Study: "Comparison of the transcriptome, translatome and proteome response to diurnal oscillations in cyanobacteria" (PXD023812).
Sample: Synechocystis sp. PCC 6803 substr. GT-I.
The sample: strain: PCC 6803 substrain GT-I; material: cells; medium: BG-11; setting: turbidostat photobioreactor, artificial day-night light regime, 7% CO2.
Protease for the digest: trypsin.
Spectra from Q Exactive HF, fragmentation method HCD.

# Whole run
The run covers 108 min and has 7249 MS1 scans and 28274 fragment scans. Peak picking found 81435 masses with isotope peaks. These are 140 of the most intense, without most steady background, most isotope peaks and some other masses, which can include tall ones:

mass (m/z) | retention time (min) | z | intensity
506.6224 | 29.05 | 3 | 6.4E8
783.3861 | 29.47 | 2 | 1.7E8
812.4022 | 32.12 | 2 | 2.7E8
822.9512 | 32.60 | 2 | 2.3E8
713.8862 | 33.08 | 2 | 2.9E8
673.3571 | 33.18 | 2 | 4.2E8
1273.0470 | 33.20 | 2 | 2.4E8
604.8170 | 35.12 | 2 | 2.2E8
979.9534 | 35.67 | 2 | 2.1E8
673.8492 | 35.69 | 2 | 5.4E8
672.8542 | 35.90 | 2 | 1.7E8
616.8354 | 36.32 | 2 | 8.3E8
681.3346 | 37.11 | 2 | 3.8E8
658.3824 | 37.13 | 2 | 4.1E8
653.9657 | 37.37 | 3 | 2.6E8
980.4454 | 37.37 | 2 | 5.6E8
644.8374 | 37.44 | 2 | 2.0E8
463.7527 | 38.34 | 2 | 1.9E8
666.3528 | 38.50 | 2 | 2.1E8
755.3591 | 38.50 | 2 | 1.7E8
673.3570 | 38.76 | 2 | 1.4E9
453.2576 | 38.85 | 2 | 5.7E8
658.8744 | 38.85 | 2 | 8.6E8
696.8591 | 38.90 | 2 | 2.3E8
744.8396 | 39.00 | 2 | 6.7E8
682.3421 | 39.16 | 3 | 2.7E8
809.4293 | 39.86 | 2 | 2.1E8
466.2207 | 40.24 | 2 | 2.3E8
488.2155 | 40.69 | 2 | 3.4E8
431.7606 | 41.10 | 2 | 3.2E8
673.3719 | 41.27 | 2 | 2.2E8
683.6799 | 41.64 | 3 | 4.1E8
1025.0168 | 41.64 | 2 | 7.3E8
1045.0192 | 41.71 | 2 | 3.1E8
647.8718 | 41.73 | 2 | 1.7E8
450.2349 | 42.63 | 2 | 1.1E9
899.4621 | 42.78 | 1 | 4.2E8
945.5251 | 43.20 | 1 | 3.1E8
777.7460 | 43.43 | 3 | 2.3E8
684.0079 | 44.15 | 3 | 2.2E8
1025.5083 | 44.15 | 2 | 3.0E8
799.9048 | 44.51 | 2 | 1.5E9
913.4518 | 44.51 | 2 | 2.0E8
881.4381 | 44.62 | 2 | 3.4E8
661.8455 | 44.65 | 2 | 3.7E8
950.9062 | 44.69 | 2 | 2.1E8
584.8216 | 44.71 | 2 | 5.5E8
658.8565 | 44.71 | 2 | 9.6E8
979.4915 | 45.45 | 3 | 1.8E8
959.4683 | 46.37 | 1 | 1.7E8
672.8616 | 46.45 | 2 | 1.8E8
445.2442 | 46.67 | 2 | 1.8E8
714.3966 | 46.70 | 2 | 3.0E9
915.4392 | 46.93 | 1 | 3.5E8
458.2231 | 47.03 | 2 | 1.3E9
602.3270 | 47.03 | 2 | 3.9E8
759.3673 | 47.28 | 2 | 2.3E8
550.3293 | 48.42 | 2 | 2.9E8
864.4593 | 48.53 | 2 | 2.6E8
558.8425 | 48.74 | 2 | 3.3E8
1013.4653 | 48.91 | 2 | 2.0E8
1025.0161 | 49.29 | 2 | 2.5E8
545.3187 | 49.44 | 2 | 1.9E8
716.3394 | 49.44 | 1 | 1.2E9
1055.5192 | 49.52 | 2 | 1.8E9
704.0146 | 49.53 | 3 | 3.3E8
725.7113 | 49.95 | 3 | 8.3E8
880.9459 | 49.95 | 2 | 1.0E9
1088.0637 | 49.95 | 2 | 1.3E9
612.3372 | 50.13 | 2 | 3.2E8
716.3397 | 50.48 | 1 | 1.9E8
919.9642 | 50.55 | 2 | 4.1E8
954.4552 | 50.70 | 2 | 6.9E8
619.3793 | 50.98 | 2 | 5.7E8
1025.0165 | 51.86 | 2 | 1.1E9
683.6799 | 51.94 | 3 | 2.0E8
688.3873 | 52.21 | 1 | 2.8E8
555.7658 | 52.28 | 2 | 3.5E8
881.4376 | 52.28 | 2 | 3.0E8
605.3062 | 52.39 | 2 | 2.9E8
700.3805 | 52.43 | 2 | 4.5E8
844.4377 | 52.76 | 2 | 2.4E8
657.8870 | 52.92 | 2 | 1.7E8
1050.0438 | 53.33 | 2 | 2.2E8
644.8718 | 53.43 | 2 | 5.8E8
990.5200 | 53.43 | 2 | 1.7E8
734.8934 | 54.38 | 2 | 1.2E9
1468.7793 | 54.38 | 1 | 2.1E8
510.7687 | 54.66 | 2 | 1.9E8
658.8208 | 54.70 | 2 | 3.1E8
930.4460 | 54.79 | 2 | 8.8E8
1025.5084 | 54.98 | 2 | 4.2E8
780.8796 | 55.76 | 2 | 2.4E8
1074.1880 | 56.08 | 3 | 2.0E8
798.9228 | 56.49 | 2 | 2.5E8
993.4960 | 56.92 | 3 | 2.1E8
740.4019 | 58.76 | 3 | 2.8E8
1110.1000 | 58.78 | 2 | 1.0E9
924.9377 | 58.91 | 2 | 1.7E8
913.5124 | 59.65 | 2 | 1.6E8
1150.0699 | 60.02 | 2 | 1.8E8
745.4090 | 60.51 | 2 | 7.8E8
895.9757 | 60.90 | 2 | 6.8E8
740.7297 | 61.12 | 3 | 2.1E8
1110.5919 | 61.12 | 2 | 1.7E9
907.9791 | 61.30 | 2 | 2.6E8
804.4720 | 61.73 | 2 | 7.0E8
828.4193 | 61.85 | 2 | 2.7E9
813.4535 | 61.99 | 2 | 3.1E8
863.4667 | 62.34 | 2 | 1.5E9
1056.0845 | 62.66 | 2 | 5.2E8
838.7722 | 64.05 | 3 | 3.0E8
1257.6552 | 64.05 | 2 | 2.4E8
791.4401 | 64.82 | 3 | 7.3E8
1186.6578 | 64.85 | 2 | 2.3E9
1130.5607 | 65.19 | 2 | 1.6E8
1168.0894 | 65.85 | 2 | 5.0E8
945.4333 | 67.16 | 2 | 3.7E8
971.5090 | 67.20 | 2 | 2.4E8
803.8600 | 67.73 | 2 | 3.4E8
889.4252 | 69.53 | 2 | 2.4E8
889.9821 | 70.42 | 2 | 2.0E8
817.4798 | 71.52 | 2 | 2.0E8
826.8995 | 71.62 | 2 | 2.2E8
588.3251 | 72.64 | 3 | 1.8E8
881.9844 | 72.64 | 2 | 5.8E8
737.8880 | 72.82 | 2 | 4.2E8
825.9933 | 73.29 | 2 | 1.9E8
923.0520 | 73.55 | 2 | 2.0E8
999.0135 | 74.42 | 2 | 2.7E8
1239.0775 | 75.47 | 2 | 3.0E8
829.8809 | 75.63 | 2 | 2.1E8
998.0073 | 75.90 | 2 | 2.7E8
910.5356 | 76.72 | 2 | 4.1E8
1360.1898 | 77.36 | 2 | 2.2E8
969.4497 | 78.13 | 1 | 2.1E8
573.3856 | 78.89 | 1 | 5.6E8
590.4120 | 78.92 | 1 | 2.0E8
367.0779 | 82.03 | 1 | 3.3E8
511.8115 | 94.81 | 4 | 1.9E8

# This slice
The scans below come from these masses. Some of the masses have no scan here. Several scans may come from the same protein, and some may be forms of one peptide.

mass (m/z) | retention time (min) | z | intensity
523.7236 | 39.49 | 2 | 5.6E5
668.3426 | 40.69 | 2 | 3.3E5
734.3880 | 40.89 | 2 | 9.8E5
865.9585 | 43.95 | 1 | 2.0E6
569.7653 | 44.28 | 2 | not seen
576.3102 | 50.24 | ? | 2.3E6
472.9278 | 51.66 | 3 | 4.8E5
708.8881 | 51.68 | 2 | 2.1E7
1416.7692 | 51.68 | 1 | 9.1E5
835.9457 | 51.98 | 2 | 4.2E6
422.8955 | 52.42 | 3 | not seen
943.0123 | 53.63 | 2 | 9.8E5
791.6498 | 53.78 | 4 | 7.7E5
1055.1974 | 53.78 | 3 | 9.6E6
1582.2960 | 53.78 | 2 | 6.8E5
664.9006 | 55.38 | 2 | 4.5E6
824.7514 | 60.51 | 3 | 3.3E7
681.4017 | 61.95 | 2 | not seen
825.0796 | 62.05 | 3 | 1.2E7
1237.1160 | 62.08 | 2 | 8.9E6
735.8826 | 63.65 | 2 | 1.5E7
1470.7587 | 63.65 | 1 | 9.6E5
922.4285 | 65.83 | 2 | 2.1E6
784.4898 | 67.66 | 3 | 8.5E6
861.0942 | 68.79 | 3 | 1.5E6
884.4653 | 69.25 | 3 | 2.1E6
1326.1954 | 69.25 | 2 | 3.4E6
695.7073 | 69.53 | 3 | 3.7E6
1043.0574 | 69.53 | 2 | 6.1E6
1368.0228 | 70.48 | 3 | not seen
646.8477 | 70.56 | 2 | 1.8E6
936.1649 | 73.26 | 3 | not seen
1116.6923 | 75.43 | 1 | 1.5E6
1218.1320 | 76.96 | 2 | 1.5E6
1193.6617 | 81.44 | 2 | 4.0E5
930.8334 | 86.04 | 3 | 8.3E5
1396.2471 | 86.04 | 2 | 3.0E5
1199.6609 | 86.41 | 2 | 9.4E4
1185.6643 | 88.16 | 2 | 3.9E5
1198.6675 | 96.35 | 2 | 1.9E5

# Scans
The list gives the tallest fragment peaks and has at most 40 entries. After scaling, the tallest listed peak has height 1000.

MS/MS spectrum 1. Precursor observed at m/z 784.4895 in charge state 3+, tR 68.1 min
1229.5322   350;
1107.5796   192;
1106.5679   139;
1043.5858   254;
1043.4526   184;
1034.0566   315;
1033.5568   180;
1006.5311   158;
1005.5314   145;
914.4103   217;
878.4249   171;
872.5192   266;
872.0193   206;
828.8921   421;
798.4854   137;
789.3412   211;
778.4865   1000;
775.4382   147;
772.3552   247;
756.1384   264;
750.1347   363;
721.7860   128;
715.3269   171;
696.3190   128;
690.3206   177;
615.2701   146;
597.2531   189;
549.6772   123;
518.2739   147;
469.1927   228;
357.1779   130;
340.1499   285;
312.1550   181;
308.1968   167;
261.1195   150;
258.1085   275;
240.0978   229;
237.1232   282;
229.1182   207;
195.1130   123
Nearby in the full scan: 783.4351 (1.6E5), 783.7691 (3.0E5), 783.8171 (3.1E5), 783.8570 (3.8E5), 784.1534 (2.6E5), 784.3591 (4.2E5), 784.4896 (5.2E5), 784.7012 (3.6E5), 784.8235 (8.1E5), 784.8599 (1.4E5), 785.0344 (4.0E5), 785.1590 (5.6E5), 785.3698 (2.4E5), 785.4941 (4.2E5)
Peptide call: none found

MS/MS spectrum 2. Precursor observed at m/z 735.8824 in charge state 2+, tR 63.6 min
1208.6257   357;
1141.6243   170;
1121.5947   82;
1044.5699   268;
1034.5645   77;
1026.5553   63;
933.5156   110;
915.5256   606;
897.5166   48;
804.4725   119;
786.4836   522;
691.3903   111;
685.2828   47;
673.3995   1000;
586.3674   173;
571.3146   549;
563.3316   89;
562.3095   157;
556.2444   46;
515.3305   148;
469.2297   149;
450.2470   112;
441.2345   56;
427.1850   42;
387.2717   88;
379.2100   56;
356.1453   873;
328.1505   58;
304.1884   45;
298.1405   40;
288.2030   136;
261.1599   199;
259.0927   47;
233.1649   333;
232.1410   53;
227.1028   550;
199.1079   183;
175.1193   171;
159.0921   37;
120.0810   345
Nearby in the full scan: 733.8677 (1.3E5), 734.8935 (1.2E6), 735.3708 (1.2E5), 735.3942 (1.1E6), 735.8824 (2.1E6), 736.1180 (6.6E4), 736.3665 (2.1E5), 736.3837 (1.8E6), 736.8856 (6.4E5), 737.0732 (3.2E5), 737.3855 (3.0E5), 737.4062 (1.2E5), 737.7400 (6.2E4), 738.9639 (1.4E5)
Peptide call: [Gln->pyro-Glu]-QFAPEEISAQVLR
Certainty: firm
Annotation: 120.0810: imm. F, 175.1193: y(1), 199.1079: PE-CO internal, 227.1028: PE internal, 259.0927: EE internal, 288.2030: y(2), 298.1405: APE internal, 356.1453: PEE internal, 387.2717: y(3), 427.1850: APEE internal, 469.2297: PEEI internal, 515.3305: y(4), 556.2444: b(5), 562.3095: y(10)-H2O++, 571.3146: y(10)++, 586.3674: y(5), 673.3995: y(6), 685.2828: b(6), 786.4836: y(7), 897.5166: y(8)-H2O, 915.5256: y(8), 1026.5553: y(9)-H2O, 1044.5699: y(9), 1141.6243: y(10)
Another precursor seems to contribute: FLSSTELQIAFGR (2+, m/z 734.89): 232.1410: y(2), 261.1599: b(2), 379.2100: y(3), 450.2470: y(4), 563.3316: y(5), 691.3903: y(6), 804.4725: y(7), 933.5156: y(8), 1034.5645: y(9), 1121.5947: y(10), 1208.6257: y(11)

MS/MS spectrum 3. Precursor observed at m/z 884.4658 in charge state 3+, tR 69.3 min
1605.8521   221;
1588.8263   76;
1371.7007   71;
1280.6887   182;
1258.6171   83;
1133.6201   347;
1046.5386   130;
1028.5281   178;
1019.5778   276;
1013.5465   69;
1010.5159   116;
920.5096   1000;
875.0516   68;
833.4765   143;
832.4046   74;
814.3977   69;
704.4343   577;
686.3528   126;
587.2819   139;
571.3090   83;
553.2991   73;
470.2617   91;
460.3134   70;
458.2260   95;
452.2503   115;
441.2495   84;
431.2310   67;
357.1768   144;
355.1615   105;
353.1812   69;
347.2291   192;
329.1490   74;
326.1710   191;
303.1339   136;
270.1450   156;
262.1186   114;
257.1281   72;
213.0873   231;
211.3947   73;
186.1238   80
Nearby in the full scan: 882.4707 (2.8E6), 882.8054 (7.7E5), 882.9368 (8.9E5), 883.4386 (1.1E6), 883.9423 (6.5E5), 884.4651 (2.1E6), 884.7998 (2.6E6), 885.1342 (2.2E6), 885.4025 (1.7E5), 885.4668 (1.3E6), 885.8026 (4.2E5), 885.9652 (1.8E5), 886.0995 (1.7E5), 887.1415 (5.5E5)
Peptide call: STVSLTGGELTPDLFNVSEPFLTVK
Certainty: good
Annotation: 213.0873: PD internal, 262.1186: FN internal, 270.1450: b(3)-H2O, 326.1710: PDL internal, 347.2291: y(3), 357.1768: b(4)-H2O, 460.3134: y(4), 470.2617: b(5)-H2O, 571.3090: b(6)-H2O, 587.2819: PDLFN internal, 686.3528: PDLFNV internal, 704.4343: y(6), 814.3977: b(9)-H2O, 832.4046: b(9), 833.4765: y(7), 920.5096: y(8), 1019.5778: y(9), 1028.5281: b(11)-H2O, 1046.5386: b(11), 1133.6201: y(10), 1258.6171: b(13), 1280.6887: y(11), 1371.7007: b(14), 1588.8263: y(14)-NH3, 1605.8521: y(14)

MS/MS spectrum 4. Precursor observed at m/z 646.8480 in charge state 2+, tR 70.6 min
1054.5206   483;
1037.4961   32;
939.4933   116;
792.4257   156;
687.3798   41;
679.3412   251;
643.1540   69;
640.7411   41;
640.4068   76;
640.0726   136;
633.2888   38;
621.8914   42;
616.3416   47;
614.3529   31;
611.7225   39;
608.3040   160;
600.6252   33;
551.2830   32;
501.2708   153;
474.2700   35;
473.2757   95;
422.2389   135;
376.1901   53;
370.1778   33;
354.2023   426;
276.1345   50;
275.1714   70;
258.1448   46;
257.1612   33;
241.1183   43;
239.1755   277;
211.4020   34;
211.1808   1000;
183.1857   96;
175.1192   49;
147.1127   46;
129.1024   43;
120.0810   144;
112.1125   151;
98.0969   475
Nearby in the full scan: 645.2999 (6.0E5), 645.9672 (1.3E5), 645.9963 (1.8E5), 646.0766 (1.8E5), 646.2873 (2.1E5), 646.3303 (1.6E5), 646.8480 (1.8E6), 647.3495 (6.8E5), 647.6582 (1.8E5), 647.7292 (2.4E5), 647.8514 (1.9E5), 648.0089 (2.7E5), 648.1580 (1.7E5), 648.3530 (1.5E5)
Peptide call: [Delta:H(2)C(2)]-IVDFLAGEFQK
Certainty: good
Annotation: 112.1125: a(1), 120.0810: imm. F, 129.1024: y(1)-H2O, 147.1127: y(1), 211.1808: a(2), 239.1755: b(2), 257.1612: y(2)-H2O, 258.1448: y(2)-NH3, 275.1714: y(2), 276.1345: FQ internal, 354.2023: b(3), 422.2389: y(3), 473.2757: a(4), 501.2708: b(4), 551.2830: y(4), 608.3040: y(5), 614.3529: b(5), 679.3412: y(6), 792.4257: y(7), 939.4933: y(8), 1037.4961: y(9)-NH3, 1054.5206: y(9)

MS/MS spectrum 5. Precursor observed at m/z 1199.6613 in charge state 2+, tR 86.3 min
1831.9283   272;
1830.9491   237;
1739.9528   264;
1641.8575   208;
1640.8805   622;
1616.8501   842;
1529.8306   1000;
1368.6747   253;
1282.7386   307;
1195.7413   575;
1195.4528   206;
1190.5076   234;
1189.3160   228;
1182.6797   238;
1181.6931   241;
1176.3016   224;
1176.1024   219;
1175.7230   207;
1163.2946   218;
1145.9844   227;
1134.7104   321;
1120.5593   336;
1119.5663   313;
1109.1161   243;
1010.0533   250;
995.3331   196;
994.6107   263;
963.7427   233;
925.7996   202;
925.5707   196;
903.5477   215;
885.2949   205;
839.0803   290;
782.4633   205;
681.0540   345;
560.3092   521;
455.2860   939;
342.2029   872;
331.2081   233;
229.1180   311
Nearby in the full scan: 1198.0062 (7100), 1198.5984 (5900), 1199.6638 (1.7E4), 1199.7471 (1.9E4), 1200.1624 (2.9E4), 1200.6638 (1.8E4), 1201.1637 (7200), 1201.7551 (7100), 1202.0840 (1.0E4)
Peptide call: DILLLDVSPLSLGVETLGGVMT[Formyl]K
Certainty: speculative
Other possibilities: DILLLDVSPLSLGVET[Formyl]LGGVMTK (speculative)
The doubt is over which residue is modified.
Annotation for the leading candidate: 229.1180: b(2), 342.2029: b(3), 455.2860: b(4), 782.4633: b(7), 1119.5663: y(11), 1529.8306: y(15), 1616.8501: y(16), 1830.9491: y(18)

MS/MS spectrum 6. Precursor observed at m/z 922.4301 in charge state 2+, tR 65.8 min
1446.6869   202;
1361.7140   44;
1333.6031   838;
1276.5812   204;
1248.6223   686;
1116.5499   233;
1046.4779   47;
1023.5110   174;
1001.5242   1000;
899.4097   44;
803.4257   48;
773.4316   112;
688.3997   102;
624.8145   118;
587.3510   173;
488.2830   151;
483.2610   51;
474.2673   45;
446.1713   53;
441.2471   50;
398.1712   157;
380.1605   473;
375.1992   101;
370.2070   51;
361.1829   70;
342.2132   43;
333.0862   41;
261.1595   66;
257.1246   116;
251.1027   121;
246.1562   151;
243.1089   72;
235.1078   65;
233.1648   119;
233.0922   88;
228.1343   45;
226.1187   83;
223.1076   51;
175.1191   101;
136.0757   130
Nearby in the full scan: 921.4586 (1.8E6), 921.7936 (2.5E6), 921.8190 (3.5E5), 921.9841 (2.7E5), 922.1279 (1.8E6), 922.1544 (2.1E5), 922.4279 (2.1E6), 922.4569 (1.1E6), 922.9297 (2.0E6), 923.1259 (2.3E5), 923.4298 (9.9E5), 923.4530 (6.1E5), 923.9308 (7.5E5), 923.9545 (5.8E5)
Peptide call: YSFLGC[Carbamidomethyl]DPMWVLEAR
Certainty: firm
Annotation: 136.0757: imm. Y, 175.1191: y(1), 223.1076: a(2), 233.0922: b(2)-H2O, 233.1648: FL-CO internal, 235.1078: SF internal, 246.1562: y(2), 251.1027: b(2), 261.1595: FL internal, 333.0862: GC[Carbamidomethyl]D internal, 375.1992: y(3), 380.1605: b(3)-H2O, 398.1712: b(3), 446.1713: LGC[Carbamidomethyl]D internal, 488.2830: y(4), 587.3510: y(5), 773.4316: y(6), 1001.5242: y(8), 1116.5499: y(9), 1276.5812: y(10), 1333.6031: y(11), 1446.6869: y(12)

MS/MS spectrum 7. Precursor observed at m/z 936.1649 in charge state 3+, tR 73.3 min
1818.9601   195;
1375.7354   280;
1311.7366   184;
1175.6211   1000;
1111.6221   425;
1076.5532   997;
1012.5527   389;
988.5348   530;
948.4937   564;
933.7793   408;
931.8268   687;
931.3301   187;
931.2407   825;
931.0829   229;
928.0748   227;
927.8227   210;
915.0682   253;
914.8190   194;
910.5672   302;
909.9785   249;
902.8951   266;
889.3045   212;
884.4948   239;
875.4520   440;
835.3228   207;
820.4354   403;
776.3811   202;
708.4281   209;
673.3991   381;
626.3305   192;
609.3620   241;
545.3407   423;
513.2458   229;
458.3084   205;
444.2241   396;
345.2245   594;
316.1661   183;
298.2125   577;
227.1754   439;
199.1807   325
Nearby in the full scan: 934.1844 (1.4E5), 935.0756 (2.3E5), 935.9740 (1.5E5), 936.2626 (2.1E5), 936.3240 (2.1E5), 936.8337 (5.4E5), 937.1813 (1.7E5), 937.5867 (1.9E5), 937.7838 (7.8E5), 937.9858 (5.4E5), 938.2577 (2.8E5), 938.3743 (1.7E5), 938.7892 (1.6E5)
Peptide call: LLAVSDEFLPFAQSIVQQM[Oxidation]QSLGLR
Certainty: firm
Annotation: 199.1807: a(2), 227.1754: b(2), 298.2125: b(3), 316.1661: PFA internal, 345.2245: y(3), 444.2241: PFAQ internal, 458.3084: y(4), 545.3407: y(5), 673.3991: y(6), 820.4354: y(7), 875.4520: b(8), 884.4948: y(8)-CH4SO, 909.9785: y(16)++, 948.4937: y(8), 988.5348: b(9), 1012.5527: y(9)-CH4SO, 1076.5532: y(9), 1111.6221: y(10)-CH4SO, 1175.6211: y(10), 1311.7366: y(12)-CH4SO, 1375.7354: y(12), 1818.9601: y(16)

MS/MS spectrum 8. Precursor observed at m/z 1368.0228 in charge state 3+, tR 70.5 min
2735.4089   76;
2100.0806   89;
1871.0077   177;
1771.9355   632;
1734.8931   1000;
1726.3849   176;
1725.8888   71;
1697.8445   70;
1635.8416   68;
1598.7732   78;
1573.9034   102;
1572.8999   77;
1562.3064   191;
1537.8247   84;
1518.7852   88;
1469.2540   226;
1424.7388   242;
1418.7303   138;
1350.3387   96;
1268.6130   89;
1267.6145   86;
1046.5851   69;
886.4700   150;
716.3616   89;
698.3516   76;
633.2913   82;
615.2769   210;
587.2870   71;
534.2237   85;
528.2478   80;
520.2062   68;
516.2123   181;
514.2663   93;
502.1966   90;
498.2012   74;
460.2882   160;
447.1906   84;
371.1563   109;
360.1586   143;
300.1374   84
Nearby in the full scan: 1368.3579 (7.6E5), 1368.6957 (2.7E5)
Peptide call: MLDSSVPTFSVTTPLYYVNDVPHLGSAYTTVVADTLAR picked at isotope +1
Certainty: good
Annotation: 360.1586: b(3), 447.1906: b(4), 460.2882: y(4), 516.2123: b(5)-H2O, 534.2237: b(5), 615.2769: b(6)-H2O, 633.2913: b(6), 886.4700: y(17)++, 1046.5851: y(10), 1418.7303: y(26)++, 1424.7388: y(14), 1469.2540: y(27)++, 1518.7852: y(28)++, 1537.8247: y(15), 1562.3064: y(29)++, 1635.8416: y(30)++, 1725.8888: y(32)-H2O++, 1726.3849: y(32)-NH3++, 1734.8931: y(32)++, 1771.9355: y(17), 1871.0077: y(18), 2100.0806: y(20), 2735.4089: y(25)

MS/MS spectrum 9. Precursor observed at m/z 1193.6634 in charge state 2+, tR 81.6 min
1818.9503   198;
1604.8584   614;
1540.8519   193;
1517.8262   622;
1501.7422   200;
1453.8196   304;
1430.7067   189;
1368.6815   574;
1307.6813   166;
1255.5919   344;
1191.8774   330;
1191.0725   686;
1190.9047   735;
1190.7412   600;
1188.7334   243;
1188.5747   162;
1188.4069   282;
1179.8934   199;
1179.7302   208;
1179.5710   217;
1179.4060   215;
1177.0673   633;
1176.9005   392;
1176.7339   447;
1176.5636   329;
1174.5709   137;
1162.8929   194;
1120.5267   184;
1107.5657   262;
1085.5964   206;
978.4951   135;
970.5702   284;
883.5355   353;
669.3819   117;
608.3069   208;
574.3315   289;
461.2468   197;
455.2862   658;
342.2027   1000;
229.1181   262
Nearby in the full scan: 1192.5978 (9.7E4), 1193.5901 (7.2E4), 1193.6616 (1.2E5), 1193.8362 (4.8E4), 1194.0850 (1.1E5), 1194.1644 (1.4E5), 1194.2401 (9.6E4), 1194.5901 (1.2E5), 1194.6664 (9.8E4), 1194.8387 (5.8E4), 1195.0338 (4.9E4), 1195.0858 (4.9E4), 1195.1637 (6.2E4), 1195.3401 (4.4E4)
Peptide call: DILLLDVSPLSLGVETLGGVM[Oxidation]TK
Certainty: good
Annotation: 229.1181: b(2), 342.2027: b(3), 455.2862: b(4), 608.3069: y(6), 1107.5657: y(11), 1307.6813: y(13), 1453.8196: y(15)-CH4SO, 1517.8262: y(15), 1540.8519: y(16)-CH4SO, 1604.8584: y(16), 1818.9503: y(18)

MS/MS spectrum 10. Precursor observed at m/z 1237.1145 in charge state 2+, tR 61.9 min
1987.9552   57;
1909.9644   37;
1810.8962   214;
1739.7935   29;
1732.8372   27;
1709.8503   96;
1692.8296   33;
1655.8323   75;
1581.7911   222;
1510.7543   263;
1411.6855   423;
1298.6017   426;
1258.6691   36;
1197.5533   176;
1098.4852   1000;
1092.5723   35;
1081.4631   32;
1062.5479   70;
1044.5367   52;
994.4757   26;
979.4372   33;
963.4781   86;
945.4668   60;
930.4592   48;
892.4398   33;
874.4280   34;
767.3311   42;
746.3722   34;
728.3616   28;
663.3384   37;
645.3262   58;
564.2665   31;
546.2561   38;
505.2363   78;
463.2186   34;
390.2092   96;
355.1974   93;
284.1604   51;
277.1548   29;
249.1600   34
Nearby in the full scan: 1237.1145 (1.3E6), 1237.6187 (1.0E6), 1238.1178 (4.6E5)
Peptide call: YLGETVTQAVITVPAYFN[Deamidated]DSQR
Certainty: firm
Annotation: 249.1600: a(2), 277.1548: b(2), 390.2092: y(3), 463.2186: b(4), 505.2363: y(4), 546.2561: b(5)-H2O, 564.2665: b(5), 645.3262: b(6)-H2O, 663.3384: b(6), 746.3722: b(7)-H2O, 767.3311: y(6), 874.4280: b(8)-H2O, 892.4398: b(8), 945.4668: b(9)-H2O, 963.4781: b(9), 1044.5367: b(10)-H2O, 1062.5479: b(10), 1081.4631: y(9)-NH3, 1098.4852: y(9), 1197.5533: y(10), 1258.6691: b(12)-H2O, 1298.6017: y(11), 1411.6855: y(12), 1510.7543: y(13), 1581.7911: y(14), 1692.8296: y(15)-NH3, 1709.8503: y(15), 1810.8962: y(16), 1909.9644: y(17)

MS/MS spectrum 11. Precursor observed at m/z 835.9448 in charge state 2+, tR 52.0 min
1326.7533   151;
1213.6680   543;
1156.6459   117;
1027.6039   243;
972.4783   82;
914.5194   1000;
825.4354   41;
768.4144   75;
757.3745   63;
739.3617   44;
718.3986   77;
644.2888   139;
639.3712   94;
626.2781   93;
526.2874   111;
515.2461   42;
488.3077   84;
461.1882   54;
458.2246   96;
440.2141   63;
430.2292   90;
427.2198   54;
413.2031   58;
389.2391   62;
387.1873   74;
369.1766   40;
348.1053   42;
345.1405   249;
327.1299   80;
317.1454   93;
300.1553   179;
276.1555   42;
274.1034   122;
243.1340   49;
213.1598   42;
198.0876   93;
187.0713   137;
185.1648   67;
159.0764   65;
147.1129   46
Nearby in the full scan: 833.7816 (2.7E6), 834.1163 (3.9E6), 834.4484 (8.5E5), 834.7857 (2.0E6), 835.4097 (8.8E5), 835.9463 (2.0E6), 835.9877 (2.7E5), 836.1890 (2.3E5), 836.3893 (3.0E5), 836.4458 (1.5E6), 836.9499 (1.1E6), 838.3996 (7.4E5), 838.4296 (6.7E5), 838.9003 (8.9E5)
Peptide call: ASGELGEIPVTEVLEK
Certainty: firm
Annotation: 147.1129: y(1), 159.0764: b(2), 185.1648: VL-CO internal, 187.0713: GE internal, 198.0876: b(3)-H2O, 213.1598: VL internal, 243.1340: EL internal, 274.1034: SGE internal, 276.1555: y(2), 300.1553: GEL internal, 317.1454: a(4), 327.1299: b(4)-H2O, 345.1405: b(4), 387.1873: SGEL internal, 389.2391: y(3), 427.2198: PVTE internal, 430.2292: a(5), 440.2141: b(5)-H2O, 458.2246: b(5), 488.3077: y(4), 515.2461: b(6), 526.2874: PVTEV internal, 626.2781: b(7)-H2O, 639.3712: PVTEVL internal, 644.2888: b(7), 718.3986: y(6), 739.3617: b(8)-H2O, 757.3745: b(8), 914.5194: y(8), 1027.6039: y(9), 1156.6459: y(10), 1213.6680: y(11), 1326.7533: y(12)

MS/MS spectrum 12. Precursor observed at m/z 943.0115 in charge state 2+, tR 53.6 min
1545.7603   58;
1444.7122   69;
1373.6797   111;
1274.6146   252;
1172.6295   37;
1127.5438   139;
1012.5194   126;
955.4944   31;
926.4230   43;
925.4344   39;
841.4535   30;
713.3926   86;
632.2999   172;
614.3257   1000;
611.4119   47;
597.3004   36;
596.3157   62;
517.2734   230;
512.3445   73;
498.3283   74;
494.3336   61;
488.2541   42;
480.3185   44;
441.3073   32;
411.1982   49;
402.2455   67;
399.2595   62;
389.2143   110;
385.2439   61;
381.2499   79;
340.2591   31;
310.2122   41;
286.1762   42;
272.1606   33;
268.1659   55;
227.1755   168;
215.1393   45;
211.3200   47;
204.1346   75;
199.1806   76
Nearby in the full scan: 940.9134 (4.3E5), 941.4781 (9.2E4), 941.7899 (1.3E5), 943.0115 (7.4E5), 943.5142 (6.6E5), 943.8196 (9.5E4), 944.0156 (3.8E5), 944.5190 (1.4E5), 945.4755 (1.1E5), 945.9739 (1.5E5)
Peptide call: LLLTAVFDGNQVPQGQGK
Certainty: firm
Annotation: 199.1806: a(2), 204.1346: y(2), 215.1393: LT internal, 227.1755: b(2), 268.1659: LTA-H2O internal, 272.1606: TAV internal, 286.1762: LTA internal, 340.2591: b(3), 385.2439: LTAV internal, 389.2143: y(4), 399.2595: LLTA internal, 411.1982: PQGQ internal, 441.3073: b(4), 494.3336: b(5)-H2O, 512.3445: b(5), 517.2734: y(5), 597.3004: y(6)-NH3, 611.4119: b(6), 614.3257: y(6), 713.3926: y(7), 841.4535: y(8), 955.4944: y(9), 1012.5194: y(10), 1127.5438: y(11), 1172.6295: b(11), 1274.6146: y(12), 1373.6797: y(13), 1444.7122: y(14), 1545.7603: y(15)

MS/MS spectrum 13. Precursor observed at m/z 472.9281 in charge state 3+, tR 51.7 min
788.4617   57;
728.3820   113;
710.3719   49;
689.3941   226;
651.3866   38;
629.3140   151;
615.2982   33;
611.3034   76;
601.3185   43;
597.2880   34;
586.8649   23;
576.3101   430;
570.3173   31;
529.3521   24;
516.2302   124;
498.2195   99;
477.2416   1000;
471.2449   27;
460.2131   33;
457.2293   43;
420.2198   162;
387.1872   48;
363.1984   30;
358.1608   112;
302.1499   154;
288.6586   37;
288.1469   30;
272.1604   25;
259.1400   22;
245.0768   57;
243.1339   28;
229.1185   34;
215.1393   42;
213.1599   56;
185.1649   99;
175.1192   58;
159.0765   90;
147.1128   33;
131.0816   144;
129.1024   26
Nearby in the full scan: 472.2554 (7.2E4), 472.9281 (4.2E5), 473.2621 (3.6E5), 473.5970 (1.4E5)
Peptide call: SALDEIVLVGGSTR
Certainty: firm
Annotation: 131.0816: a(2), 159.0765: b(2), 175.1192: y(1), 185.1649: IV-CO internal, 213.1599: IV internal, 215.1393: EI-CO internal, 229.1185: LD internal, 243.1339: EI internal, 245.0768: DE internal, 259.1400: y(2)-NH3, 272.1604: b(3), 288.6586: y(6)++, 358.1608: LDE internal, 363.1984: y(3), 387.1872: b(4), 420.2198: y(4), 457.2293: DEIV internal, 460.2131: y(5)-NH3, 471.2449: LDEI internal, 477.2416: y(5), 498.2195: b(5)-H2O, 516.2302: b(5), 576.3101: y(6), 601.3185: a(6), 611.3034: b(6)-H2O, 629.3140: b(6), 689.3941: y(7), 710.3719: b(7)-H2O, 728.3820: b(7), 788.4617: y(8)

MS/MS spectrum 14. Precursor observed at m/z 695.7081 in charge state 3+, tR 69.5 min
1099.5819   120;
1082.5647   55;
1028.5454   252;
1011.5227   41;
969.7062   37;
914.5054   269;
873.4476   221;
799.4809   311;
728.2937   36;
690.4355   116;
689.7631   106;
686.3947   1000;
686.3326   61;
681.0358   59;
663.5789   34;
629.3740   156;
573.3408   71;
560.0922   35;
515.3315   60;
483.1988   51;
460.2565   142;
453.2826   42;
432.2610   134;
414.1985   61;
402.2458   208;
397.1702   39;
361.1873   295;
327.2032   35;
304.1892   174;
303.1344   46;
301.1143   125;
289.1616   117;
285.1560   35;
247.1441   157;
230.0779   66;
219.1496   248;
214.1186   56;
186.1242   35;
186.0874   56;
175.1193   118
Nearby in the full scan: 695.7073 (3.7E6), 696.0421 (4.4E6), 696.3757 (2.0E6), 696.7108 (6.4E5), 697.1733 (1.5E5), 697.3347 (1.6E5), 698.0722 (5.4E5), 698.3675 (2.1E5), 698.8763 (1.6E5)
Peptide call: FVNVLNADLANDLGNLLNR
Certainty: firm
Annotation: 175.1193: y(1), 186.0874: NA internal, 186.1242: VN-CO internal, 214.1186: VN internal, 219.1496: a(2), 230.0779: ND internal, 247.1441: b(2), 285.1560: LGN internal, 289.1616: y(2), 301.1143: NAD internal, 327.2032: NVL internal, 361.1873: b(3), 402.2458: y(3), 414.1985: LNAD internal, 432.2610: a(4), 460.2565: b(4), 515.3315: y(4), 573.3408: b(5), 629.3740: y(5), 686.3947: y(6), 799.4809: y(7), 873.4476: b(8), 914.5054: y(8), 1011.5227: y(9)-NH3, 1028.5454: y(9), 1082.5647: y(10)-NH3, 1099.5819: y(10)

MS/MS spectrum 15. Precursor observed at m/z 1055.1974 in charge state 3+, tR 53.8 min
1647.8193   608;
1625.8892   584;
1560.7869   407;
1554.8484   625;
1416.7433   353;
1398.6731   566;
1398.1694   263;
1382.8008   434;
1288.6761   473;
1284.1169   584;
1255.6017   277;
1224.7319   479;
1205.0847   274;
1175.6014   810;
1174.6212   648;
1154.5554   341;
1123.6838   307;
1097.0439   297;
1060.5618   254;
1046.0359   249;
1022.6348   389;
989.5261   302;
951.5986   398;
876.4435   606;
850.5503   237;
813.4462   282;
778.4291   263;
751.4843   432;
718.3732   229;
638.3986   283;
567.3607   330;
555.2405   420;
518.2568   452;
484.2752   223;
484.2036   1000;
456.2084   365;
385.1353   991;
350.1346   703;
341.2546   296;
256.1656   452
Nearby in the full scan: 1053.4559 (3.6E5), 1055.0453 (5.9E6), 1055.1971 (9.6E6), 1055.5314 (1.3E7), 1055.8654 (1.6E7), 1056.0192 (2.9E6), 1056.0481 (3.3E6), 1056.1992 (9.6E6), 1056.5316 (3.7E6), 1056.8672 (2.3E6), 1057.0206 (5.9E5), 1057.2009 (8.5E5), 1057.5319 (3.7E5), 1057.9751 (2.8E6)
Peptide call: VVGIDLGTTN[Deamidated]SC[Carbamidomethyl]VAVMEGGKPTVIANAEGFR
Certainty: good
Annotation: 256.1656: b(3), 484.2752: b(5), 1097.0439: y(21)++, 1154.5554: y(22)++, 1174.6212: y(11), 1205.0847: y(23)++, 1255.6017: y(24)++, 1284.1169: y(25)++, 1398.1694: y(27)++, 1398.6731: y(27)++ isotope

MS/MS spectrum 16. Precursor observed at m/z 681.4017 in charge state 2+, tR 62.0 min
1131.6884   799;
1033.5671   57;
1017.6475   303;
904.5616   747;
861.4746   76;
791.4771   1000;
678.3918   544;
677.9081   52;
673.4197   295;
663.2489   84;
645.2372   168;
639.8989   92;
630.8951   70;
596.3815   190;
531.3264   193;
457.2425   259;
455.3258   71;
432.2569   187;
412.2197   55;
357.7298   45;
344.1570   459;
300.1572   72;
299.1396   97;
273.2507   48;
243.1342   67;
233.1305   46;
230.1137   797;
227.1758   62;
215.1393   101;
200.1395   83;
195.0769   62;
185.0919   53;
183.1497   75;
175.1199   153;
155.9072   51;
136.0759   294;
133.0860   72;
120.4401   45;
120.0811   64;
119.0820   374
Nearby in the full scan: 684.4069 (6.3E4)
Peptide call: TQNLLLFVSGLR picked at isotope +1
Certainty: firm
Annotation: 120.0811: imm. F, 175.1199: y(1), 227.1758: LL internal, 230.1137: b(2), 344.1570: b(3), 432.2569: y(4), 457.2425: b(4), 531.3264: y(5), 678.3918: y(6), 791.4771: y(7), 904.5616: y(8), 1017.6475: y(9), 1131.6884: y(10)

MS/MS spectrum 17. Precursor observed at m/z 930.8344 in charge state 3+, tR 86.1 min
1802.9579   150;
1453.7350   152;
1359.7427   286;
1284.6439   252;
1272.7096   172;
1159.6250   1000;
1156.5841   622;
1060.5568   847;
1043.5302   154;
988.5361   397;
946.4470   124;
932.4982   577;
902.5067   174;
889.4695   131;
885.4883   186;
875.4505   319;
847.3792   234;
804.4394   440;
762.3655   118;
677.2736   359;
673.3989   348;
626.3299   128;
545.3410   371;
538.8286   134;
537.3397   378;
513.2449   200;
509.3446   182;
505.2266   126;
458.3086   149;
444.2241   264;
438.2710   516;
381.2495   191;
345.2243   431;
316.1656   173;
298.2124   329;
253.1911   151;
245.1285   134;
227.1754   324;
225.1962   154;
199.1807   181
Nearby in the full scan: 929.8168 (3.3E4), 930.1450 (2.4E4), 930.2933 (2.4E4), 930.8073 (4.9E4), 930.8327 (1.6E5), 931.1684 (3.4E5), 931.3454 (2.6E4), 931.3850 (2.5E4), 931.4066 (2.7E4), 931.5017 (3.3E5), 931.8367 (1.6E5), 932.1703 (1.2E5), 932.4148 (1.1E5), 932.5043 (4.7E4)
Against scan 7, this peptide measures about 15.99 Da lighter. The peaks in common include that scan's b(2), b(3), b(8), b(9), y(3), y(4), y(5) and y(6). Moved by the same mass: that scan's y(7) to 804.4394, y(8) to 932.4982, y(9) to 1060.5568, y(10) to 1159.6250, y(12) to 1359.7427.
Peptide call: LLAVSDEFLPFAQSIVQQMQSLGLR
Certainty: firm
Annotation: 199.1807: a(2), 227.1754: b(2), 245.1285: PF internal, 298.2124: b(3), 316.1656: PFA internal, 345.2243: y(3), 444.2241: PFAQ internal, 458.3086: y(4), 505.2266: DEFL internal, 545.3410: y(5), 673.3989: y(6), 804.4394: y(7), 875.4505: b(8), 932.4982: y(8), 988.5361: b(9), 1043.5302: y(9)-NH3, 1060.5568: y(9), 1159.6250: y(10), 1272.7096: y(11), 1359.7427: y(12), 1802.9579: y(16)

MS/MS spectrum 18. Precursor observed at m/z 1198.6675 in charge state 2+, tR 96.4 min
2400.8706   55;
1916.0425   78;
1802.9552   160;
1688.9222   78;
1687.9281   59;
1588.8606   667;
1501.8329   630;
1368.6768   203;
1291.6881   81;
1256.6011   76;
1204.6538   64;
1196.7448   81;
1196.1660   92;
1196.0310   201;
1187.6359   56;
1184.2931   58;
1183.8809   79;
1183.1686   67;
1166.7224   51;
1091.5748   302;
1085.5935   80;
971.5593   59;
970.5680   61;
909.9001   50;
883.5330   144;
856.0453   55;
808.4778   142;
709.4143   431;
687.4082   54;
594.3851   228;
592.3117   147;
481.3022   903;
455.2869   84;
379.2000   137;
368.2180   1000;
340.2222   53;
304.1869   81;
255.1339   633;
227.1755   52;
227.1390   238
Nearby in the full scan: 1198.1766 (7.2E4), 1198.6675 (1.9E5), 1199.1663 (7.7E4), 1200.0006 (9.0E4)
Peptide call: [Delta:H(2)C(2)]-DILLLDVSPLSLGVETLGGVMTK
Certainty: good
Annotation: 227.1390: a(2), 227.1755: IL internal, 255.1339: b(2), 340.2222: a(3), 368.2180: b(3), 379.2000: y(3), 455.2869: LLLD internal, 481.3022: b(4), 592.3117: y(6), 594.3851: b(5), 709.4143: b(6), 808.4778: b(7), 1091.5748: y(11), 1187.6359: y(12)-NH3, 1204.6538: y(12), 1291.6881: y(13), 1501.8329: y(15), 1588.8606: y(16), 1687.9281: y(17), 1688.9222: y(17) isotope, 1802.9552: y(18), 1916.0425: y(19)

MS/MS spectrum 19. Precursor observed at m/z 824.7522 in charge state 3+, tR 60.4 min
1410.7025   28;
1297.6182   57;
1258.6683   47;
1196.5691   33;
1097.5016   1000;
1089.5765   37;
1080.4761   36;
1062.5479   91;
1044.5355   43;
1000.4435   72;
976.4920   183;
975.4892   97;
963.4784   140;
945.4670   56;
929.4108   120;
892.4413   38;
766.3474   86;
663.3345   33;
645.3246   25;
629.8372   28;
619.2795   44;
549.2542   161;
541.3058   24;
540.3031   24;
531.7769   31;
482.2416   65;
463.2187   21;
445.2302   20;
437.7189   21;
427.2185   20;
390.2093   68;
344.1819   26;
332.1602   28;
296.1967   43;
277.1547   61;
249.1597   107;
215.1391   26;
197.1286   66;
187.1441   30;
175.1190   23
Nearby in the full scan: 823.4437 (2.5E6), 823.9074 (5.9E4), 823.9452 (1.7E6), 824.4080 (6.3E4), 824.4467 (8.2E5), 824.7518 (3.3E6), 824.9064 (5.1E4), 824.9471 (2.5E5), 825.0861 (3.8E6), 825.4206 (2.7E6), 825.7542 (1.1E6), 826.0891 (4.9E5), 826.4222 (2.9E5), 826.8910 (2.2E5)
Against scan 10, this peptide measures about 0.98 Da lighter. The peaks in common include scan 10's b(2), b(4), b(6), b(8), b(9), b(10) and y(3). Moved by the same mass: scan 10's y(6) to 766.3474, y(9) to 1097.5016, y(10) to 1196.5691, y(11) to 1297.6182, y(12) to 1410.7025.
Peptide call: YLGETVTQAVITVPAYFNDSQR
Certainty: firm
Annotation: 175.1190: y(1), 187.1441: IT-CO internal, 197.1286: VP internal, 215.1391: IT internal, 249.1597: a(2), 277.1547: b(2), 332.1602: PAY internal, 390.2093: y(3), 463.2187: b(4), 549.2542: y(9)++, 619.2795: y(5), 645.3246: b(6)-H2O, 663.3345: b(6), 766.3474: y(6), 892.4413: b(8), 929.4108: y(7), 945.4670: b(9)-H2O, 963.4784: b(9), 1000.4435: y(8), 1044.5355: b(10)-H2O, 1062.5479: b(10), 1080.4761: y(9)-NH3, 1097.5016: y(9), 1196.5691: y(10), 1258.6683: b(12)-H2O, 1297.6182: y(11), 1410.7025: y(12)

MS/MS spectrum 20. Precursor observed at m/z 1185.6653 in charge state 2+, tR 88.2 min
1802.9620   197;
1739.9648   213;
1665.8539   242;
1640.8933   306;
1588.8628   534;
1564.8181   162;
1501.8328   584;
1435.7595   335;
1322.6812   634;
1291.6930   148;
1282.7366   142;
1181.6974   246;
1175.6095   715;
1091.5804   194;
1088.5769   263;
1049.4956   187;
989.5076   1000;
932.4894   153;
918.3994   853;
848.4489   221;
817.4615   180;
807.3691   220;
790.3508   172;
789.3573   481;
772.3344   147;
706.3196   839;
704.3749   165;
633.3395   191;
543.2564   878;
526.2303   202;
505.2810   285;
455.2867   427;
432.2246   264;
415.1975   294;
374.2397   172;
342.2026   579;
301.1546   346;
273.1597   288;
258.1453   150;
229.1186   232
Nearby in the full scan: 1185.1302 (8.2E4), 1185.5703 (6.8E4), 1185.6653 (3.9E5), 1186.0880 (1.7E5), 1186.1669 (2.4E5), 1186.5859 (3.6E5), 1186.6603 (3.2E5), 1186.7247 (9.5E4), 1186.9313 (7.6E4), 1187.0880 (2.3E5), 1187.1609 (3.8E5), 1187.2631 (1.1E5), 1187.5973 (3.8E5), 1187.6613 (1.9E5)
Relative to scan 9, the neutral mass is about 16.00 Da lighter. Shared peaks include that scan's b(2), b(3) and b(4). Shifted by that mass: that scan's y(11) to 1091.5804, y(13) to 1291.6930, y(15) to 1501.8328, y(16) to 1588.8628, y(18) to 1802.9620.
Peptide call: DILLLDVSPLSLGVETLGGVMTK
Certainty: good
Annotation: 229.1186: b(2), 258.1453: SLG internal, 342.2026: b(3), 455.2867: b(4), 1091.5804: y(11), 1291.6930: y(13), 1501.8328: y(15), 1588.8628: y(16), 1802.9620: y(18)
Another precursor seems to contribute: LVTYGVVSGDVTPIEEIGLVGVR (2+, m/z 1186.66): 1181.6974: y(11), 1282.7366: y(12), 1640.8933: y(16), 1739.9648: y(17)

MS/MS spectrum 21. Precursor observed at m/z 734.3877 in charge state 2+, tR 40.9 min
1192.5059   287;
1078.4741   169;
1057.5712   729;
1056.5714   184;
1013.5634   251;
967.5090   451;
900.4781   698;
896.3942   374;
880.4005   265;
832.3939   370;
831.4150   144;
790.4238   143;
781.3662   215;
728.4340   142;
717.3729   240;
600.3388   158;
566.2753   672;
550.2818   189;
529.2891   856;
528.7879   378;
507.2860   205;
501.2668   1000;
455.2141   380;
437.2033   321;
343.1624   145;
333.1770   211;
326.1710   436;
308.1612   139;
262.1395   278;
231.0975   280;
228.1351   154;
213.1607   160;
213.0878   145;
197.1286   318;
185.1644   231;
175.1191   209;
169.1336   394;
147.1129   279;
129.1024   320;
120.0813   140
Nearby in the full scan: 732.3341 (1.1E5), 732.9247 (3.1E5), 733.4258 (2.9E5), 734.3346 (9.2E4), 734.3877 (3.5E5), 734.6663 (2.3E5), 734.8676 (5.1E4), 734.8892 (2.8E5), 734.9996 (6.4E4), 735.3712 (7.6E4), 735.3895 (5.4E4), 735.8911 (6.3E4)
Peptide call: [Gln->pyro-Glu]-QITELGDKVPAADK
Certainty: firm
Annotation: 129.1024: y(1)-H2O, 147.1129: y(1), 197.1286: a(2), 213.0878: TE-H2O internal, 231.0975: TE internal, 262.1395: y(2), 308.1612: b(3)-H2O, 326.1710: b(3), 333.1770: y(3), 437.2033: b(4)-H2O, 455.2141: b(4), 501.2668: y(5), 507.2860: y(10)++, 550.2818: b(5)-H2O, 600.3388: y(6), 728.4340: y(7), 900.4781: y(9), 967.5090: b(9), 1013.5634: y(10)

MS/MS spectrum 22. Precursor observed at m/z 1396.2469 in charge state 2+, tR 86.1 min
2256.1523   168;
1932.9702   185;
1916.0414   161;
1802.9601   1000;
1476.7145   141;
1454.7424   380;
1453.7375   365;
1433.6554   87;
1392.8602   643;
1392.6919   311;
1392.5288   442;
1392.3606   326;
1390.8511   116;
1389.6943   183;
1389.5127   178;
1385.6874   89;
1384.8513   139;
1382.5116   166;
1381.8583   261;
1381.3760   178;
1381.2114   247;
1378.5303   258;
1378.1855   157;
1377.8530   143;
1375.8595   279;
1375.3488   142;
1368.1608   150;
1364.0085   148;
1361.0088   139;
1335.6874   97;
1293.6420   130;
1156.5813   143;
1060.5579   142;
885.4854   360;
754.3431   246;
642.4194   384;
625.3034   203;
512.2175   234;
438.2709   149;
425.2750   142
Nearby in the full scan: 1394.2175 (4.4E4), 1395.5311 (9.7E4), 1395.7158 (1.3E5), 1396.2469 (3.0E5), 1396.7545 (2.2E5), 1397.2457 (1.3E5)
Peptide call: LLAVSDEFLPFAQSIVQQMQSLGLR picked at isotope +1
Certainty: tentative
Annotation: 1060.5579: y(9), 1802.9601: y(16), 1916.0414: y(17)

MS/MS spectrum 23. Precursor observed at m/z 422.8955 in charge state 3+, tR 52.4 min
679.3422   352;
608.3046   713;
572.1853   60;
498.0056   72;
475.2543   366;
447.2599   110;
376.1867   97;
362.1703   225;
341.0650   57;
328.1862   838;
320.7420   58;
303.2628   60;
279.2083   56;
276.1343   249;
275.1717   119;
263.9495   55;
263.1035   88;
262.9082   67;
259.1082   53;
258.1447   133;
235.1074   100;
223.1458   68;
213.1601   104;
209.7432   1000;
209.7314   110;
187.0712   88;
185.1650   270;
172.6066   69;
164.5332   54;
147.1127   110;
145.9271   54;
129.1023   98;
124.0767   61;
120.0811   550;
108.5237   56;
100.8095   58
Relative to scan 4, this peptide measures about 26.02 Da lighter. The peaks in common include that scan's y(1), y(2), y(5) and y(6). Shifted by that mass: scan 4's b(2) to 213.1601, b(3) to 328.1862, b(4) to 475.2543.
Peptide call: IVDFLAGEFQK
Certainty: firm
Annotation: 120.0811: imm. F, 129.1023: y(1)-H2O, 147.1127: y(1), 185.1650: a(2), 187.0712: GE internal, 213.1601: b(2), 235.1074: DF-CO internal, 258.1447: y(2)-NH3, 263.1035: DF internal, 275.1717: y(2), 276.1343: FQ internal, 328.1862: b(3), 362.1703: VDF internal, 376.1867: DFL internal, 447.2599: a(4), 475.2543: b(4), 608.3046: y(5), 679.3422: y(6)

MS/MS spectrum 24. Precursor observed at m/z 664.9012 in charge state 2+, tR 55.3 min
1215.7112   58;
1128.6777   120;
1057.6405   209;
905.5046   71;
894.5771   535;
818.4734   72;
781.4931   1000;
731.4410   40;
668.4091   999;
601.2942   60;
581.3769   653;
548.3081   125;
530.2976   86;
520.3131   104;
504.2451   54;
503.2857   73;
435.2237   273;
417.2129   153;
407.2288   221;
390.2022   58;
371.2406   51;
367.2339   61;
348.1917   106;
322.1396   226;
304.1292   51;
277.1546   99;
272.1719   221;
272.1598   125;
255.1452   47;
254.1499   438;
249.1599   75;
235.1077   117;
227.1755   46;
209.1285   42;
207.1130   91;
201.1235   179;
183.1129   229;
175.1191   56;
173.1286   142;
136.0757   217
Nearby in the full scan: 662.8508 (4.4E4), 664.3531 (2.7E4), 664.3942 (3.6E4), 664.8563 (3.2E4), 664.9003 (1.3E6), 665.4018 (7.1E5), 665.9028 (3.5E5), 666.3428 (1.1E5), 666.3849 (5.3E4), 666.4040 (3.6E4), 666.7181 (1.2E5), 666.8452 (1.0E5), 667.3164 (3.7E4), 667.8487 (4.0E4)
Peptide call: LSAYLLSPIVPR
Certainty: firm
Annotation: 136.0757: imm. Y, 173.1286: a(2), 175.1191: y(1), 183.1129: b(2)-H2O, 201.1235: b(2), 207.1130: AY-CO internal, 227.1755: LL internal, 235.1077: AY internal, 249.1599: YL-CO internal, 254.1499: b(3)-H2O, 255.1452: y(2)-NH3, 272.1598: b(3), 272.1719: y(2), 277.1546: YL internal, 304.1292: SAY-H2O internal, 322.1396: SAY internal, 348.1917: AYL internal, 371.2406: y(3), 407.2288: a(4), 417.2129: b(4)-H2O, 435.2237: b(4), 520.3131: y(9)-H2O++, 530.2976: b(5)-H2O, 548.3081: b(5), 581.3769: y(5), 668.4091: y(6), 781.4931: y(7), 894.5771: y(8), 1128.6777: y(10), 1215.7112: y(11)

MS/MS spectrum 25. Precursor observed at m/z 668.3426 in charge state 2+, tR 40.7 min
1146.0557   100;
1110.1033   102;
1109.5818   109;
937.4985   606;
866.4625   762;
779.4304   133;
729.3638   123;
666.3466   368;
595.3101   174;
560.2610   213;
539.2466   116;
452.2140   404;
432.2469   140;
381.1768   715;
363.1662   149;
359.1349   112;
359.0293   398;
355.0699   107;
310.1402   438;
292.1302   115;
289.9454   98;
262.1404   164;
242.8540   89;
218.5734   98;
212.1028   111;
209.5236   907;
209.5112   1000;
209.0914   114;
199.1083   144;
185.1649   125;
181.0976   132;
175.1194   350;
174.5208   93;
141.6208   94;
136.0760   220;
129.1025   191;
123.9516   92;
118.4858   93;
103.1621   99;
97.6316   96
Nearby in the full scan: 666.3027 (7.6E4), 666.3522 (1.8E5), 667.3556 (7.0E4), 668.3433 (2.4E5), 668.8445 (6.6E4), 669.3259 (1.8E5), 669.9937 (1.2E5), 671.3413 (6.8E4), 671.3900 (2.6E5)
Peptide call: EPTAASLAYGLDK
Certainty: firm
Annotation: 129.1025: y(1)-H2O, 136.0760: imm. Y, 199.1083: a(2), 209.0914: b(2)-H2O, 262.1404: y(2), 292.1302: AYG internal, 310.1402: b(3)-H2O, 381.1768: b(4)-H2O, 432.2469: y(4), 452.2140: b(5)-H2O, 539.2466: b(6)-H2O, 595.3101: y(5), 666.3466: y(6), 779.4304: y(7), 866.4625: y(8), 937.4985: y(9), 1109.5818: y(11)

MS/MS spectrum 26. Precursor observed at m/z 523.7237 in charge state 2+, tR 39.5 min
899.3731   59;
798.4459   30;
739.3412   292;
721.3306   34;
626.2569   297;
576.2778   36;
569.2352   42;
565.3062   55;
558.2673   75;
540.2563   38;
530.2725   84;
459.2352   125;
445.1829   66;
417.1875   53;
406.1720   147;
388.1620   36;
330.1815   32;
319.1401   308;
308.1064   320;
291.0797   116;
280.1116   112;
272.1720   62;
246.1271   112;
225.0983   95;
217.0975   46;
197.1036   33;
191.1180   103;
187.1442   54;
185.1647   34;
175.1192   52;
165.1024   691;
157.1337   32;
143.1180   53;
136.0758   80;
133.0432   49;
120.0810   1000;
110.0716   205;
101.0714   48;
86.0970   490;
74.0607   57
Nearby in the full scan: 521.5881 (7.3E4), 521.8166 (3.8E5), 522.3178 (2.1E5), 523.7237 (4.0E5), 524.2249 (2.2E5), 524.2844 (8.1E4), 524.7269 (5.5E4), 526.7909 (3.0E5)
Peptide call: FC[Carbamidomethyl]LGYSHY
Certainty: firm
Annotation: 86.0970: imm. L/I, 110.0716: imm. H, 120.0810: imm. F, 133.0432: imm. C(cam), 136.0758: imm. Y, 197.1036: SH-CO internal, 225.0983: SH internal, 280.1116: a(2), 308.1064: b(2), 319.1401: y(2), 388.1620: y(3)-H2O, 406.1720: y(3), 445.1829: GYSH internal, 569.2352: y(4), 626.2569: y(5), 721.3306: y(6)-H2O, 739.3412: y(6), 899.3731: y(7)

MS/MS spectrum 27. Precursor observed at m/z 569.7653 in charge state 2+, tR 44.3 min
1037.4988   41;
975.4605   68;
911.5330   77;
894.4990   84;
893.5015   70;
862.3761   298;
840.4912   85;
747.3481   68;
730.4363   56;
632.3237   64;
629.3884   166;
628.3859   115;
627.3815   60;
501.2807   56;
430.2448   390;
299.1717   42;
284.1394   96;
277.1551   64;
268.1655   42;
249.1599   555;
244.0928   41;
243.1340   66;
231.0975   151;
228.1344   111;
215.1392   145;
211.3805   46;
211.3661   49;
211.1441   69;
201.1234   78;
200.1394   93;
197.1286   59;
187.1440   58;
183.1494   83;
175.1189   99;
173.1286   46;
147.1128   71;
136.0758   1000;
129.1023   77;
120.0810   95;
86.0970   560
Peptide call: YIDDMAPWK
Certainty: firm
Annotation: 86.0970: imm. L/I, 129.1023: y(1)-H2O, 136.0758: imm. Y, 147.1128: y(1), 249.1599: a(2), 277.1551: b(2), 284.1394: PW internal, 430.2448: y(3), 501.2807: y(4), 632.3237: y(5), 747.3481: y(6), 862.3761: y(7), 975.4605: y(8)

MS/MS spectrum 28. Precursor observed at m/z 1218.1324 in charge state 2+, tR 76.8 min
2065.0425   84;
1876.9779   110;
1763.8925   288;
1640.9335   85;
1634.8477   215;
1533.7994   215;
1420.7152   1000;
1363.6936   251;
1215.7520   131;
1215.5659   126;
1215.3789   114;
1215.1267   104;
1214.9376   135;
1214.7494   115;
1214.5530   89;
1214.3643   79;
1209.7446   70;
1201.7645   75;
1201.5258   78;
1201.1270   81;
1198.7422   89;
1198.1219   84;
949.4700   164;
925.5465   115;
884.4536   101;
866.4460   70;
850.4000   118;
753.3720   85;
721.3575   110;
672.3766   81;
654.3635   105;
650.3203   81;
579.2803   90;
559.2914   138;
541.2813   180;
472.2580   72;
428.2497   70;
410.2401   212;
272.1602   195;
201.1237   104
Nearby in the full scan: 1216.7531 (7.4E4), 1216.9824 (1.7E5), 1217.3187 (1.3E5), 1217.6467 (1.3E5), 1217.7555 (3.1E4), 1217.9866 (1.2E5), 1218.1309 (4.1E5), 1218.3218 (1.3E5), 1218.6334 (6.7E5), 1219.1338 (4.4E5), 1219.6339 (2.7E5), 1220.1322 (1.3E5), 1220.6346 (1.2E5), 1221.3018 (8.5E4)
Peptide call: SIAVGMIETLGFPAVVEAADSMVK
Certainty: firm
Annotation: 201.1237: b(2), 272.1602: b(3), 410.2401: b(5)-H2O, 428.2497: b(5), 541.2813: b(6)-H2O, 559.2914: b(6), 579.2803: y(5), 650.3203: y(6), 654.3635: b(7)-H2O, 672.3766: b(7), 721.3575: y(7), 850.4000: y(8), 884.4536: b(9)-H2O, 949.4700: y(9), 1363.6936: y(13), 1420.7152: y(14), 1533.7994: y(15), 1634.8477: y(16), 1763.8925: y(17), 1876.9779: y(18), 2065.0425: y(20)

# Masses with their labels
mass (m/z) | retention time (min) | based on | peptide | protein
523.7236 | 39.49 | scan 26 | FC[Carbamidomethyl]LGYSHY | Sll0443 protein (P74685)
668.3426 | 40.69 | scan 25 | EPTAASLAYGLDK | dnaK2
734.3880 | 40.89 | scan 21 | [Gln->pyro-Glu]-QITELGDKVPAADK | dnaK2
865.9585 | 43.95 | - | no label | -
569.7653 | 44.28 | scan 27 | YIDDMAPWK | metG
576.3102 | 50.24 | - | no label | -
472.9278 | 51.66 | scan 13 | SALDEIVLVGGSTR | dnaK2
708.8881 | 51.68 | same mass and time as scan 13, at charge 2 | SALDEIVLVGGSTR | dnaK2
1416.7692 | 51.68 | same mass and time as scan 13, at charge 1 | SALDEIVLVGGSTR | dnaK2
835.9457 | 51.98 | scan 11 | ASGELGEIPVTEVLEK | thrS
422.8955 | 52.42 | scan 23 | IVDFLAGEFQK | dnaK2
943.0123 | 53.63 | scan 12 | LLLTAVFDGNQVPQGQGK | Sll0443 protein (P74685)
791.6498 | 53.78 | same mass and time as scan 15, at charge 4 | VVGIDLGTTN[Deamidated]SC[Carbamidomethyl]VAVMEGGKPTVIANAEGFR | dnaK2
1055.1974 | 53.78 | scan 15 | VVGIDLGTTN[Deamidated]SC[Carbamidomethyl]VAVMEGGKPTVIANAEGFR | dnaK2
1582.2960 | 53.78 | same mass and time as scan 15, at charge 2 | VVGIDLGTTN[Deamidated]SC[Carbamidomethyl]VAVMEGGKPTVIANAEGFR | dnaK2
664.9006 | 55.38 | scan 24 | LSAYLLSPIVPR | metG
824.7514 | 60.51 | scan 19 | YLGETVTQAVITVPAYFNDSQR | dnaK2
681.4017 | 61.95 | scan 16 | TQNLLLFVSGLR picked at isotope +1 | Sll0443 protein (P74685)
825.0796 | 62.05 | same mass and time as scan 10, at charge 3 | YLGETVTQAVITVPAYFN[Deamidated]DSQR | dnaK2
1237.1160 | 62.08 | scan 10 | YLGETVTQAVITVPAYFN[Deamidated]DSQR | dnaK2
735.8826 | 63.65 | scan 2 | [Gln->pyro-Glu]-QFAPEEISAQVLR | dnaK2
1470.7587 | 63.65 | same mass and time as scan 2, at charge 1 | [Gln->pyro-Glu]-QFAPEEISAQVLR | dnaK2
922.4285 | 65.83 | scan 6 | YSFLGC[Carbamidomethyl]DPMWVLEAR | trpE
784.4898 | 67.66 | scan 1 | no label | -
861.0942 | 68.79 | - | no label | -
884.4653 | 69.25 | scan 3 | STVSLTGGELTPDLFNVSEPFLTVK | Sll0443 protein (P74685)
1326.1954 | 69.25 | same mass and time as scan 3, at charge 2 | STVSLTGGELTPDLFNVSEPFLTVK | Sll0443 protein (P74685)
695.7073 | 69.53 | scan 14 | FVNVLNADLANDLGNLLNR | metG
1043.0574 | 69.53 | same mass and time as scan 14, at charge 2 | FVNVLNADLANDLGNLLNR | metG
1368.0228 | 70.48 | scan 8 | MLDSSVPTFSVTTPLYYVNDVPHLGSAYTTVVADTLAR picked at isotope +1 | metG
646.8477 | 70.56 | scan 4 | [Delta:H(2)C(2)]-IVDFLAGEFQK | dnaK2
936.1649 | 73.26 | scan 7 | LLAVSDEFLPFAQSIVQQM[Oxidation]QSLGLR | thrS
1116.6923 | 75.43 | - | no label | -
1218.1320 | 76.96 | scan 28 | SIAVGMIETLGFPAVVEAADSMVK | ccmK1
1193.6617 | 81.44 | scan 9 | DILLLDVSPLSLGVETLGGVM[Oxidation]TK | dnaK2
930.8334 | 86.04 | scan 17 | LLAVSDEFLPFAQSIVQQMQSLGLR | thrS
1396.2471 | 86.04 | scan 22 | LLAVSDEFLPFAQSIVQQMQSLGLR picked at isotope +1 (uncertain) | thrS, if the peptide is right
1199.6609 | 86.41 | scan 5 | DILLLDVSPLSLGVETLGGVMT[Formyl]K (only a guess) | dnaK2, if the peptide is right
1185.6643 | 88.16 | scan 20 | DILLLDVSPLSLGVETLGGVMTK | dnaK2
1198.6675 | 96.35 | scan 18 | [Delta:H(2)C(2)]-DILLLDVSPLSLGVETLGGVMTK | dnaK2

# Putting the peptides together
- Scans 2, 4, 9, 10, 13, 15, 18, 19, 20, 21, 23 and 25: 8 peptides of Chaperone protein DnaK2 (dnaK2, P22358). These scans cover residues 4-34, 109-121, 130-151, 171-183, 231-241, 327-340, 383-405 and 544-557 of its 636 residues. Scan 5 may belong here too.
- Scans 3, 12, 16 and 26: 4 peptides of Sll0443 protein (sll0443, P74685). These scans cover residues 352-376, 391-408, 439-450 and 462-469 of its 469 residues.
- Scans 7, 11 and 17: 2 peptides of Threonine--tRNA ligase (thrS, Q55806). These scans cover residues 509-533 and 577-592 of its 603 residues. Scan 22 may belong here too.
- Scans 8, 14, 24 and 27: 4 peptides of Methionine--tRNA ligase (metG, Q55729). These scans cover residues 1-38, 349-367, 431-439 and 462-473 of its 532 residues.